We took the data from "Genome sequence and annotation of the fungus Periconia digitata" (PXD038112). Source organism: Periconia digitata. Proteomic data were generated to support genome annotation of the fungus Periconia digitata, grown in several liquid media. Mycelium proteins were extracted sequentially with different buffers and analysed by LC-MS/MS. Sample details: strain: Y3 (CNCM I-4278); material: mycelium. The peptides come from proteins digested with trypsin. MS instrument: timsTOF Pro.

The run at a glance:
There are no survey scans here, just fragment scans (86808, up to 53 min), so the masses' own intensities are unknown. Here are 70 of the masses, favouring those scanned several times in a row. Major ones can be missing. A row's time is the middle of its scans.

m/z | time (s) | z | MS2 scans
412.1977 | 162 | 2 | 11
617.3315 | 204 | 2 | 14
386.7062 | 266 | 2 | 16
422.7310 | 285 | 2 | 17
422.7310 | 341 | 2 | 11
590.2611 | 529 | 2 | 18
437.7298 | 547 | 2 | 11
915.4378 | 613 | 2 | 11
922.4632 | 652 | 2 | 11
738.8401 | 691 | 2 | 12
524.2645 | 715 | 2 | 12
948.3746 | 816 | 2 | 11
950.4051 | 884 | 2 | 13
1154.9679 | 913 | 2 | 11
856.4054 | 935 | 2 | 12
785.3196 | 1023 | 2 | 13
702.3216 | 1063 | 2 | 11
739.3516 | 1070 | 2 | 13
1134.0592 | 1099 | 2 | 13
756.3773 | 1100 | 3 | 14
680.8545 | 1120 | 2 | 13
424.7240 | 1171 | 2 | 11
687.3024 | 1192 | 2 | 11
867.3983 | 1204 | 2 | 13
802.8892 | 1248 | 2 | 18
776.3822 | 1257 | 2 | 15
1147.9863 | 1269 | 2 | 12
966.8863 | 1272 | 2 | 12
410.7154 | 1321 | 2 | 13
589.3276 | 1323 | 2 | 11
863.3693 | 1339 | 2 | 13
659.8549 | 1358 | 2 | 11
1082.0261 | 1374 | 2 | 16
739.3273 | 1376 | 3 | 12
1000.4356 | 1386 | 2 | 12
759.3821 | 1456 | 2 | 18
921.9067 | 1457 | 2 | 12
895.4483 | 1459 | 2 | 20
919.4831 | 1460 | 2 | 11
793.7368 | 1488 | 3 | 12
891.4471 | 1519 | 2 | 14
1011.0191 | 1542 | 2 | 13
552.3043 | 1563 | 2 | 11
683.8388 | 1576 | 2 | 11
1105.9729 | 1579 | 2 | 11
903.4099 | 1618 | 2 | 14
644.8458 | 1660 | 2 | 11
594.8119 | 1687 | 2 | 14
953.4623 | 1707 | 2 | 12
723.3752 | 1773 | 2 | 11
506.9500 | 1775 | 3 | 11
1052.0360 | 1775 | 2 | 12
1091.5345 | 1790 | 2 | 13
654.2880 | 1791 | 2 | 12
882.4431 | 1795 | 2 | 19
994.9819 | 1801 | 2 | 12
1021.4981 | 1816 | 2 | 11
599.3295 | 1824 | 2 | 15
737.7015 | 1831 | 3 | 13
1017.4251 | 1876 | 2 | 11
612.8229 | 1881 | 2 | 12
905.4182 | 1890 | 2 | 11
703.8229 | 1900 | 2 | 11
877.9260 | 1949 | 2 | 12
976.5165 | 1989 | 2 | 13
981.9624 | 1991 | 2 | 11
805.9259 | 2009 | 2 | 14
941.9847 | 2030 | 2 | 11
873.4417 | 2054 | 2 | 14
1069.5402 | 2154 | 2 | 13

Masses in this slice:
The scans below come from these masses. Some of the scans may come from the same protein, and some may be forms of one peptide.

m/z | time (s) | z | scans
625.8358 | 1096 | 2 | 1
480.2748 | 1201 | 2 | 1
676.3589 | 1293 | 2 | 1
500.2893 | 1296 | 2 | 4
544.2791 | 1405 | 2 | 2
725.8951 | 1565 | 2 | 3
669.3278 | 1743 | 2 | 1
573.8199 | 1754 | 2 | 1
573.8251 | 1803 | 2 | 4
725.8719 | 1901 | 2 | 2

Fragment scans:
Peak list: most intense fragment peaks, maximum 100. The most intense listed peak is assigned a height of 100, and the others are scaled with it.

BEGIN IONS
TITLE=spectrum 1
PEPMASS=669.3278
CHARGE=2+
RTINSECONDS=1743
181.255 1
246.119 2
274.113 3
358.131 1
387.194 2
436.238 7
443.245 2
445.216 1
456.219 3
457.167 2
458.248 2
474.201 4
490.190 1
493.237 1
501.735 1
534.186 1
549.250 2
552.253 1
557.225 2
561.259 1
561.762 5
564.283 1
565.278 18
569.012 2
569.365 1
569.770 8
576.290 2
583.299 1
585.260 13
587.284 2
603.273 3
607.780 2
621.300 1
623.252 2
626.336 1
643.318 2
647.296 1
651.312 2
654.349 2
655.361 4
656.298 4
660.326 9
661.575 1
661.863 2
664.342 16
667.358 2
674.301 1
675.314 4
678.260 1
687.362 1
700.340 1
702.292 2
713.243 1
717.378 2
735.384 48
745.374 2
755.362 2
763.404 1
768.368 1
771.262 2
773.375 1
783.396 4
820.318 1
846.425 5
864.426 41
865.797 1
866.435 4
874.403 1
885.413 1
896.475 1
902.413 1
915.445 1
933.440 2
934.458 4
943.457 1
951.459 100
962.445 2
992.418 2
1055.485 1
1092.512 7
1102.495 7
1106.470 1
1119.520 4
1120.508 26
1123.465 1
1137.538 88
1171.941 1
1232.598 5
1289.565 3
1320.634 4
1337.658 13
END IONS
Peak annotations: 436.24 y(4) | 565.28 y(5) +E | 664.34 y(6) +V | 735.38 y(7) +A | 864.43 y(8) +E | 951.46 y(9) +S | 1137.54 y(10) +W | 387.19 b(3) +SLW | 603.27 b(5) +SE | 674.30 b(6) +A | 773.38 b(7) +V | 902.41 b(8) +E | 717.38 y(7)-18 | 846.43 y(8)-18 | 933.44 y(9)-18 | 1119.52 y(10)-18 | 1120.51 y(10)-17 | 1232.60 y(11)-18 | 456.22 b(4)-18 | 585.26 b(5)-18 | 656.30 b(6)-18 | 755.36 b(7)-18 | 660.33 p-18(2+)
Likeliest peptide: SLWSEAVESTTK [secure]

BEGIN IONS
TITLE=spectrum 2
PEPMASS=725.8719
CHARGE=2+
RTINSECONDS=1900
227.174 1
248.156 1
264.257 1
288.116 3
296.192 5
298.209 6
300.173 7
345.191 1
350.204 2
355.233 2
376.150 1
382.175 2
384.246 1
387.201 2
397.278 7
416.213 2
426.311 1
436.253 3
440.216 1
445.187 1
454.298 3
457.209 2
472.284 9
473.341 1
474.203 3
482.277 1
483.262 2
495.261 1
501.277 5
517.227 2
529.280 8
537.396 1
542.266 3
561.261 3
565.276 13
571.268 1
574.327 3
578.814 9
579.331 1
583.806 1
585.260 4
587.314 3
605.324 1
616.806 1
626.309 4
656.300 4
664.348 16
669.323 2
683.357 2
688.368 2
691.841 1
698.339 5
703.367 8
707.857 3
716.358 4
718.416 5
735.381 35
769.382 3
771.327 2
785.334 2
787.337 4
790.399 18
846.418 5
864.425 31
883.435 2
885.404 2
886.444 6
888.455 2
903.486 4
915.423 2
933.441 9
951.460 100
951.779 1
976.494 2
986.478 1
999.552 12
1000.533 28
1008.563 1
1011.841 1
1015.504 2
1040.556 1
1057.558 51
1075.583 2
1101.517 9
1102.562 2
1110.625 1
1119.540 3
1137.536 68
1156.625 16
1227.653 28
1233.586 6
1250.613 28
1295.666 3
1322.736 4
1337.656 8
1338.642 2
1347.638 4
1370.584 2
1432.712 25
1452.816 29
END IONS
Relative to scan 1, this peptide measures about 113.09 Da heavier. The peaks in common include that scan's y(5), y(6), y(7), y(8), y(9) and y(10). Moved by the same mass: that scan's b(5) to 716.36 (b(6) here), b(7) to 886.44 (b(8) here), b(8) to 1015.50 (b(9) here).
Peak annotations: 248.16 y(2) +TK | 565.28 y(5) +EST | 664.35 y(6) +V | 735.38 y(7) +A | 864.43 y(8) +E | 951.46 y(9) +S | 1137.54 y(10) +W | 1250.61 y(11) +L | 1337.66 y(12) +S | 669.32 y(12)(2+) | 587.31 b(5) | 716.36 b(6) +E | 886.44 b(8) +AV | 1015.50 b(9) +E | 846.42 y(8)-18 | 933.44 y(9)-18 | 1119.54 y(10)-18 | 1233.59 y(11)-17 | 616.81 y(11)-18(2+) | 296.19 b(3)-18 | 482.28 b(4)-18 | 698.34 b(6)-18 | 769.38 b(7)-18 | 288.12 int(SEA) | 387.20 int(SLW)
Likeliest peptide: LSLWSEAVESTTK [secure]

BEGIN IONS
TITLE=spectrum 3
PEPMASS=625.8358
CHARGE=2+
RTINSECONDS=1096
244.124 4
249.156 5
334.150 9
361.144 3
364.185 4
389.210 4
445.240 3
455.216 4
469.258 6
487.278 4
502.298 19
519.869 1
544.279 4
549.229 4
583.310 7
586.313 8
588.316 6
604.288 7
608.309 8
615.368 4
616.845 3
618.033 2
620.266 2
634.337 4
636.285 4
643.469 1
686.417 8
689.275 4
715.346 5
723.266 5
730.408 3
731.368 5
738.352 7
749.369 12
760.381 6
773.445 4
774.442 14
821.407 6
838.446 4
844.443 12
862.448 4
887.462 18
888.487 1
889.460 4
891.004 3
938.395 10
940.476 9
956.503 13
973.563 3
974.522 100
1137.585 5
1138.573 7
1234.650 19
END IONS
Peak annotations: 389.21 y(3) +QNK | 502.30 y(4) +L | 686.42 y(6) +AL | 773.45 y(7) +S | 974.52 y(9) +SN | 1137.59 y(10) +Y | 364.19 b(3) +LYS | 749.37 b(7) | 956.50 y(9)-18 | 731.37 b(7)-18 | 844.44 b(8)-18 | 249.16 a(2)
Likeliest peptide: LYSNSALLQNK [secure]

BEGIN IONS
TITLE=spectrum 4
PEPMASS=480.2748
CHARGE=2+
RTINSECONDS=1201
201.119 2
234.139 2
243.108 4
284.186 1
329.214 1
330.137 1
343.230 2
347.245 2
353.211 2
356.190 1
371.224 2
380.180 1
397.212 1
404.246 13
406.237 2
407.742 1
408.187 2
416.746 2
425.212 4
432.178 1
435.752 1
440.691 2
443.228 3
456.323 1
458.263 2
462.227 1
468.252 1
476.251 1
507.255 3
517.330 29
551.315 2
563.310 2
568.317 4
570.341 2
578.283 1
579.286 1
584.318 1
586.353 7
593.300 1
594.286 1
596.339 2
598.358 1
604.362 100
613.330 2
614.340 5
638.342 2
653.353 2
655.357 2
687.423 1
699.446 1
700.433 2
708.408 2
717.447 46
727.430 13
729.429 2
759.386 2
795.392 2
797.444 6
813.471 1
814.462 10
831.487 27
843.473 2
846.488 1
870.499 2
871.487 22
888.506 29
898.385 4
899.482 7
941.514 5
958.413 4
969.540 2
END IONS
Peak annotations: 234.14 y(2) +SK | 404.25 y(4) +GL | 517.33 y(5) +L | 604.36 y(6) +S | 717.45 y(7) +L | 831.49 y(8) +N | 888.51 y(9) +G | 243.11 b(3) +AGN | 356.19 b(4) +L | 443.23 b(5) +S | 613.33 b(7) +LG | 329.21 y(3)-18 | 586.35 y(6)-18 | 699.45 y(7)-18 | 813.47 y(8)-18 | 814.46 y(8)-17 | 870.50 y(9)-18 | 871.49 y(9)-17 | 435.75 y(9)-18(2+) | 425.21 b(5)-18 | 708.41 b(8)-18 | 371.22 int(LSLG)
Likeliest peptide: AGNLSLGLSK [secure]

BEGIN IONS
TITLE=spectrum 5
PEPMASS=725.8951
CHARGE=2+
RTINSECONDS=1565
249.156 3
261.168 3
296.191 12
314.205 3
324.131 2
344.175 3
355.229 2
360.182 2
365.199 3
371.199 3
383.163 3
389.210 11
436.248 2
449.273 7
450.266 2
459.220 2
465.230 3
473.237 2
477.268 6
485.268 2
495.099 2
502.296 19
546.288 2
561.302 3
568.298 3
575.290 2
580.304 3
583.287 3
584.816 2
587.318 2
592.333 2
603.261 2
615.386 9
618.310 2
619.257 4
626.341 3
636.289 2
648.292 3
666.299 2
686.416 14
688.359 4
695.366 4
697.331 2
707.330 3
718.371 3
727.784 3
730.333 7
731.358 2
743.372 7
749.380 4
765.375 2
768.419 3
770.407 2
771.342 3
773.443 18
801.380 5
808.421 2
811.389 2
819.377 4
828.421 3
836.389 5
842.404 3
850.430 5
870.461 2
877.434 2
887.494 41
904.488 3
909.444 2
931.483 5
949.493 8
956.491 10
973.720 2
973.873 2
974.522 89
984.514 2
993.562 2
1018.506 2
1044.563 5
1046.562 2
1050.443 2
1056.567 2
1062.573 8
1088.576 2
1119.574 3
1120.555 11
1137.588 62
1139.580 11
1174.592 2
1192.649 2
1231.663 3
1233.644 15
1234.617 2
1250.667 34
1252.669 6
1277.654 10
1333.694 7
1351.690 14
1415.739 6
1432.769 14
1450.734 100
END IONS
Compared with scan 3, this peptide measures about 200.12 Da heavier. The peaks in common include that scan's y(3), y(4), y(6), y(7), y(9) and y(10). Shifted by that mass: scan 3's b(7) to 949.49 (b(9) here).
Peak annotations: 389.21 y(3) +QNK | 502.30 y(4) +L | 615.39 y(5) +L | 686.42 y(6) +A | 773.44 y(7) +S | 887.49 y(8) +N | 974.52 y(9) +S | 1137.59 y(10) +Y | 1250.67 y(11) +L | 314.21 b(3) +VTL | 477.27 b(4) +Y | 765.38 b(7) +SNS | 949.49 b(9) +AL | 1062.57 b(10) +L | 371.20 y(3)-18 | 485.27 y(4)-17 | 870.46 y(8)-17 | 1119.57 y(10)-18 | 1120.56 y(10)-17 | 1233.64 y(11)-17 | 1333.69 y(12)-18 | 296.19 b(3)-18 | 546.29 b(5)-18 | 819.38 b(8)-17 | 931.48 b(9)-18 | 1044.56 b(10)-18 | 449.27 a(4) | 355.23 int(LLQ) | 465.23 int(TLYS)
Likeliest peptide: VTLYSNSALLQNK [secure]

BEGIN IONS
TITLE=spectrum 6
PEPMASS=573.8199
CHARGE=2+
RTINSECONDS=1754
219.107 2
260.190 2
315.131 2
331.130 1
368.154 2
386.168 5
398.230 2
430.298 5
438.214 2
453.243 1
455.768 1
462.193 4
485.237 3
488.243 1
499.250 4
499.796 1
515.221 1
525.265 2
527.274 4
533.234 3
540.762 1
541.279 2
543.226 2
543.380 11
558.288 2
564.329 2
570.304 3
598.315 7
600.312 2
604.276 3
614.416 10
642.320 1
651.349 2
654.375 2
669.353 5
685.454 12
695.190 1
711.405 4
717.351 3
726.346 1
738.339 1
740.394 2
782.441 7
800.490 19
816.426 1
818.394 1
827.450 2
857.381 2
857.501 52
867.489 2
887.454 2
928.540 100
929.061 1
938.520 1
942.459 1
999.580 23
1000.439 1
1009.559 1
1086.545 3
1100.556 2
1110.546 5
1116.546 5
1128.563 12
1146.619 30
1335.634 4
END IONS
Peak annotations: 260.19 y(2) +LK | 430.30 y(4) +VA | 543.38 y(5) +I | 614.42 y(6) +A | 685.45 y(7) +A | 800.49 y(8) +D | 857.50 y(9) +G | 928.54 y(10) +A | 999.58 y(11) +A | 219.11 b(2) +FA | 462.19 b(5) +AGD | 533.23 b(6) +A | 604.28 b(7) +A | 717.35 b(8) +I | 816.43 b(9) +V | 887.45 b(10) +A | 455.77 y(10)-18(2+) | 515.22 b(6)-18
Likeliest peptide: FAAGDAAIVALK [secure]

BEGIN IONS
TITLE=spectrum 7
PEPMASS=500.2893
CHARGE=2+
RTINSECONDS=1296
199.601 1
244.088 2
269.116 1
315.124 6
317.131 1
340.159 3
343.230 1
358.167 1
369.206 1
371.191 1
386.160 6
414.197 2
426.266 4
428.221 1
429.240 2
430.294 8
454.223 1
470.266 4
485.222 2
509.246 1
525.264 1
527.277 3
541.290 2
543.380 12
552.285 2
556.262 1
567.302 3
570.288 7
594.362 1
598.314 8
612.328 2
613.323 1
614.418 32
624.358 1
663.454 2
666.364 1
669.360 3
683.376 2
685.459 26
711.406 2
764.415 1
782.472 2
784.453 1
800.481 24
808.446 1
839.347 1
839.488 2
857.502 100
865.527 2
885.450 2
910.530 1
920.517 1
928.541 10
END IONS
Against scan 6, the neutral mass is about 147.06 Da lighter. Shared peaks include that scan's y(4), y(5), y(6), y(7), y(8), y(9) and y(10). Moved by the same mass: that scan's b(5) to 315.12 (b(4) here), b(8) to 570.29 (b(7) here), b(9) to 669.36 (b(8) here).
Peak annotations: 430.29 y(4) | 543.38 y(5) +I | 614.42 y(6) +A | 685.46 y(7) +A | 343.23 y(7)(2+) | 800.48 y(8) +D | 857.50 y(9) +G | 928.54 y(10) +A | 315.12 b(4) | 386.16 b(5) +A | 570.29 b(7) +AI | 669.36 b(8) +V | 782.47 y(8)-18 | 839.49 y(9)-18 | 910.53 y(10)-18 | 552.29 b(7)-18 | 358.17 a(5) | 371.19 int(DAAI)
Likeliest peptide: AAGDAAIVALK [secure]

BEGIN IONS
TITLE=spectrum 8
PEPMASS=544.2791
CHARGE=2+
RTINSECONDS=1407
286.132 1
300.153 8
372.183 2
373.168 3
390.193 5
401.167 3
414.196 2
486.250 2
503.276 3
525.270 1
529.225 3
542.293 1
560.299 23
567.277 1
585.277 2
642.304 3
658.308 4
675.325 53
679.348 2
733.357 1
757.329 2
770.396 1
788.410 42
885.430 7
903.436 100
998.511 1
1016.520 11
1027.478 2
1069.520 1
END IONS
Peak annotations: 390.19 y(3) +QDK | 503.28 y(4) +I | 560.30 y(5) +G | 675.33 y(6) +D | 788.41 y(7) +I | 903.44 y(8) +D | 1016.52 y(9) +L | 300.15 b(3) +ALD | 585.28 b(6) +IDG | 372.18 y(3)-18 | 373.17 y(3)-17 | 486.25 y(4)-17 | 542.29 y(5)-18 | 658.31 y(6)-17 | 770.40 y(7)-18 | 885.43 y(8)-18 | 998.51 y(9)-18 | 567.28 b(6)-18 | 414.20 int(DGIQ)
Likeliest peptide: ALDIDGIQDK [secure]

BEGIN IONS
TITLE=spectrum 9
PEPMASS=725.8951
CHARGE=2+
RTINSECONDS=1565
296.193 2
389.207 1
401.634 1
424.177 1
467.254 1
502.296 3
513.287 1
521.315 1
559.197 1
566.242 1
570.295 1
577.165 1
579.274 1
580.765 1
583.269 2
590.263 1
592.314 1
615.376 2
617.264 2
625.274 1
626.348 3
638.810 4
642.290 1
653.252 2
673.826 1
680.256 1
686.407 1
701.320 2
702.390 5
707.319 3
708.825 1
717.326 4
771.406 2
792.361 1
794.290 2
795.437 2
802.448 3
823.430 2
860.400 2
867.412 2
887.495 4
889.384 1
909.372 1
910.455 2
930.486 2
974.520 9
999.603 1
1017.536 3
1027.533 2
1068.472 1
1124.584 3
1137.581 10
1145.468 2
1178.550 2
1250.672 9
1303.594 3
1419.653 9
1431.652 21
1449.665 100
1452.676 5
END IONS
The same precursor as scan 5 and at about the same time. Recurring here: scan 5's y(3), y(4), y(5), y(6), y(8), y(9), y(10) and y(11).
Peak annotations: 389.21 y(3) +QNK | 502.30 y(4) +L | 615.38 y(5) +L | 686.41 y(6) +A | 887.50 y(8) +NS | 974.52 y(9) +S | 1137.58 y(10) +Y | 1250.67 y(11) +L | 296.19 b(3)-18
Likeliest peptide: VTLYSNSALLQNK [secure]

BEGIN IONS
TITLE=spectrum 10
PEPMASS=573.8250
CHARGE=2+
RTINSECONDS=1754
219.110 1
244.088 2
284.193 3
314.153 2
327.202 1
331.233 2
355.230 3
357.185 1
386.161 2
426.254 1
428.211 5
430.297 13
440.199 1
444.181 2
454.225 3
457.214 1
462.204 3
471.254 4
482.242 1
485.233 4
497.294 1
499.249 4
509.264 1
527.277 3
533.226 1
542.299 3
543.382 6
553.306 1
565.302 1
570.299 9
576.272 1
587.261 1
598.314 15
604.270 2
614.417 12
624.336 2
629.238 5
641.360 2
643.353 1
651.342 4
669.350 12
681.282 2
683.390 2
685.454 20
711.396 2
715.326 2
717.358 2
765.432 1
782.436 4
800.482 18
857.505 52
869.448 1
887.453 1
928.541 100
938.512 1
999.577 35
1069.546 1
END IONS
Same precursor as scan 6 and at about the same time. Shared peaks include scan 6's y(4), y(5), y(6), y(7), y(8), y(9), y(10) and y(11).
Peak annotations: 331.23 y(3) +ALK | 430.30 y(4) +V | 543.38 y(5) +I | 614.42 y(6) +A | 685.45 y(7) +A | 800.48 y(8) +D | 857.51 y(9) +G | 928.54 y(10) +A | 999.58 y(11) +A | 219.11 b(2) +FA | 462.20 b(5) +AGD | 533.23 b(6) +A | 604.27 b(7) +A | 717.36 b(8) +I | 887.45 b(10) +VA | 444.18 b(5)-18 | 869.45 b(10)-18 | 576.27 a(7) | 565.30 p-17(2+) | 284.19 int(AIV) | 355.23 int(AAIV)
Likeliest peptide: FAAGDAAIVALK [secure]

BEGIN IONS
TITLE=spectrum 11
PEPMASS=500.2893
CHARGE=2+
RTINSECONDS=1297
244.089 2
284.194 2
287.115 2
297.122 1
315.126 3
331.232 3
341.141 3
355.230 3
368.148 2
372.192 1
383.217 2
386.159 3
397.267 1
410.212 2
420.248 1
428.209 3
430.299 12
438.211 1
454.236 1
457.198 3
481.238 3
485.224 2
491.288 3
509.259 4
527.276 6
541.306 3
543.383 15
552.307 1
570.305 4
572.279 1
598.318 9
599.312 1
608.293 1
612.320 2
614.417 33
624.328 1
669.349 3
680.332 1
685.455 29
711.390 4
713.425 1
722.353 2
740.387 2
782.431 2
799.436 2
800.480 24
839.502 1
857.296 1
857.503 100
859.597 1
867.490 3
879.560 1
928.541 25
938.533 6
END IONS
The same precursor as scan 7 and at about the same time. The peaks in common include that scan's b(8), y(4), y(5), y(6), y(7), y(8), y(9) and y(10).
Peak annotations: 331.23 y(3) +ALK | 430.30 y(4) +V | 543.38 y(5) +I | 614.42 y(6) +A | 685.46 y(7) +A | 800.48 y(8) +D | 857.50 y(9) +G | 928.54 y(10) +A | 315.13 b(4) | 386.16 b(5) +A | 457.20 b(6) +A | 669.35 b(8) +IV | 740.39 b(9) +A | 839.50 y(9)-18 | 420.25 y(9)-18(2+) | 297.12 b(4)-18 | 368.15 b(5)-18 | 491.29 p-18(2+) | 244.09 int(AGD) | 284.19 int(AIV) | 355.23 int(AAIV)
Likeliest peptide: AAGDAAIVALK [secure]

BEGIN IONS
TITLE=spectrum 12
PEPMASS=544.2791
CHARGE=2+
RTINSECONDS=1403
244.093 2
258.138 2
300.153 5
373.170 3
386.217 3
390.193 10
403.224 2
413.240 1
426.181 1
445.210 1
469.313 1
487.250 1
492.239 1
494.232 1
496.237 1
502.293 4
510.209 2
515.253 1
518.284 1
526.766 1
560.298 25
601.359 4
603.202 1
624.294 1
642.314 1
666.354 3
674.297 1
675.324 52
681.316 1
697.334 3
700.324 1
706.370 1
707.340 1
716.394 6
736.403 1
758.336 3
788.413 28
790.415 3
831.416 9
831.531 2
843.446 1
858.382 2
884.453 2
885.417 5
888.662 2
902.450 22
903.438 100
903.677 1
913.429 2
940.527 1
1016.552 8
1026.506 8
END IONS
Same precursor as scan 8 and at about the same time. Shared peaks include scan 8's b(3), y(3), y(5), y(6), y(7) and y(8).
Peak annotations: 390.19 y(3) +QDK | 560.30 y(5) +GI | 675.32 y(6) +D | 788.41 y(7) +I | 903.44 y(8) +D | 300.15 b(3) +ALD | 413.24 b(4) +I | 373.17 y(3)-17 | 885.42 y(8)-18 | 244.09 int(QD)
Likeliest peptide: ALDIDGIQDK [secure]

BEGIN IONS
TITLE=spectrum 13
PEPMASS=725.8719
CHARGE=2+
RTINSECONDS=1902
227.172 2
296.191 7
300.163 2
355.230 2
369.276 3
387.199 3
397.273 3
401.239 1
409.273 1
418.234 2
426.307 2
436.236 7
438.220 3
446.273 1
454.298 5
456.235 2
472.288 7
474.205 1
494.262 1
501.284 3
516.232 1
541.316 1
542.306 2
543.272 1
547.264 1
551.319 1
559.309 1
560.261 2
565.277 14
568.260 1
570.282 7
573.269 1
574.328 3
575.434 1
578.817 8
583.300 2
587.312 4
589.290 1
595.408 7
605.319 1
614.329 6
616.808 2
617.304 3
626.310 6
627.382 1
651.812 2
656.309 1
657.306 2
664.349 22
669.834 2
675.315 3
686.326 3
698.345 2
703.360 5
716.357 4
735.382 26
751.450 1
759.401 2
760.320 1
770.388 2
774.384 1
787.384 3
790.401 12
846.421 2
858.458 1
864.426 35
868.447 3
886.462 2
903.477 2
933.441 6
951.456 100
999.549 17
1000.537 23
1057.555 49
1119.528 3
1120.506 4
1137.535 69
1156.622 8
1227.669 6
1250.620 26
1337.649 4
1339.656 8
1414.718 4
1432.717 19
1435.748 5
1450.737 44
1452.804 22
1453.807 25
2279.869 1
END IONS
The same precursor as scan 2 and at about the same time. The peaks in common include scan 2's y(5), y(6), y(7), y(8), y(9), y(10), y(11) and y(12).
Peak annotations: 436.24 y(4) | 565.28 y(5) +E | 664.35 y(6) +V | 735.38 y(7) +A | 864.43 y(8) +E | 951.46 y(9) +S | 1137.54 y(10) +W | 1250.62 y(11) +L | 1337.65 y(12) +S | 587.31 b(5) | 716.36 b(6) +E | 787.38 b(7) +A | 886.46 b(8) +V | 547.26 y(5)-18 | 846.42 y(8)-18 | 933.44 y(9)-18 | 1119.53 y(10)-18 | 1120.51 y(10)-17 | 560.26 y(10)-18(2+) | 616.81 y(11)-18(2+) | 617.30 y(11)-17(2+) | 296.19 b(3)-18 | 698.35 b(6)-18 | 868.45 b(8)-18 | 759.40 a(7) | 1450.74 p | 387.20 int(SLW)
Likeliest peptide: LSLWSEAVESTTK [secure]

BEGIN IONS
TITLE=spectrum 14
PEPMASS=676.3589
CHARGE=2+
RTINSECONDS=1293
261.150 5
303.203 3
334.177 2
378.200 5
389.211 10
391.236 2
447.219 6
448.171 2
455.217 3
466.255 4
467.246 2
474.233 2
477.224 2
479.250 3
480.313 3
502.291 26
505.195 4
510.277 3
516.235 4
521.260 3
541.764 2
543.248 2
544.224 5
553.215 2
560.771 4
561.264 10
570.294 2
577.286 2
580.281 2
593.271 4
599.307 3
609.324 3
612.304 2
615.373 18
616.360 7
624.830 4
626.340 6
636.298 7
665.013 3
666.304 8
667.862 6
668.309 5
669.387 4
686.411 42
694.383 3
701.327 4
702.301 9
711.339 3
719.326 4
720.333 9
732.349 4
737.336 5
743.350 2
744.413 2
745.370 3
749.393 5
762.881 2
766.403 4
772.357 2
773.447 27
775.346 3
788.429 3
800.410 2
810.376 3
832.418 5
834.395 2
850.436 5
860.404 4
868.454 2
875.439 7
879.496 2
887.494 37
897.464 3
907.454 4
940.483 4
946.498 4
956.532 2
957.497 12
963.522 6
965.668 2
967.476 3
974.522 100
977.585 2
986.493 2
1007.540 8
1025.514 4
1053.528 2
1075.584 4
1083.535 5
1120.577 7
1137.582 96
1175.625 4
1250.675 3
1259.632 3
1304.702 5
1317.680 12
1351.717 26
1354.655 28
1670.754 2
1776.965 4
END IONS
Against scan 5, the neutral mass is about 99.07 Da lighter. Recurring here: that scan's y(4), y(5), y(6), y(7), y(8), y(9), y(10) and y(11). Moved by the same mass: that scan's b(4) to 378.20 (b(3) here), b(7) to 666.30 (b(6) here), b(9) to 850.44 (b(8) here), b(10) to 963.52 (b(9) here).
Peak annotations: 261.15 y(2) +NK | 389.21 y(3) +Q | 502.29 y(4) +L | 615.37 y(5) +L | 686.41 y(6) +A | 773.45 y(7) +S | 887.49 y(8) +N | 974.52 y(9) +S | 1137.58 y(10) +Y | 1250.68 y(11) +L | 378.20 b(3) +TLY | 666.30 b(6) +SNS | 737.34 b(7) +A | 850.44 b(8) +L | 963.52 b(9) +L | 669.39 y(6)-17 | 956.53 y(9)-18 | 957.50 y(9)-17 | 479.25 y(9)-17(2+) | 1120.58 y(10)-17 | 560.77 y(10)-17(2+) | 447.22 b(4)-18 | 561.26 b(5)-18 | 719.33 b(7)-18 | 720.33 b(7)-17 | 832.42 b(8)-18 | 946.50 b(9)-17 | 667.86 p-17(2+) | 1351.72 p
Likeliest peptide: TLYSNSALLQNK [secure]

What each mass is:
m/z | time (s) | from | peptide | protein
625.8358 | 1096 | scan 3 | LYSNSALLQNK | peptidylprolyl isomerase (A0A9W4XZF4)
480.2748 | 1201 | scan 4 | AGNLSLGLSK | peptidylprolyl isomerase (A0A9W4XZF4)
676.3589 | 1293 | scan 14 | TLYSNSALLQNK | peptidylprolyl isomerase (A0A9W4XZF4)
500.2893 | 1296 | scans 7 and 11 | AAGDAAIVALK | peptidylprolyl isomerase (A0A9W4XZF4)
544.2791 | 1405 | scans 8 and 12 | ALDIDGIQDK | peptidylprolyl isomerase (A0A9W4XZF4)
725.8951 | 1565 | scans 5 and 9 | VTLYSNSALLQNK | peptidylprolyl isomerase (A0A9W4XZF4)
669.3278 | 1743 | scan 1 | SLWSEAVESTTK | peptidylprolyl isomerase (A0A9W4XZF4)
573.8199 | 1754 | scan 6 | FAAGDAAIVALK | peptidylprolyl isomerase (A0A9W4XZF4)
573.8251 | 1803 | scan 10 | FAAGDAAIVALK | peptidylprolyl isomerase (A0A9W4XZF4)
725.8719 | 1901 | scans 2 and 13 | LSLWSEAVESTTK | peptidylprolyl isomerase (A0A9W4XZF4)

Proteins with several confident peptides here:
- Scans 1, 2, 3, 4, 5, 6, 7, 8, 9, 10, 11, 12, 13 and 14: 9 peptides of peptidylprolyl isomerase (PDIGIT_LOCUS15619, A0A9W4XZF4). These scans cover residues 256-265, 296-331 and 363-374 of its 397 residues.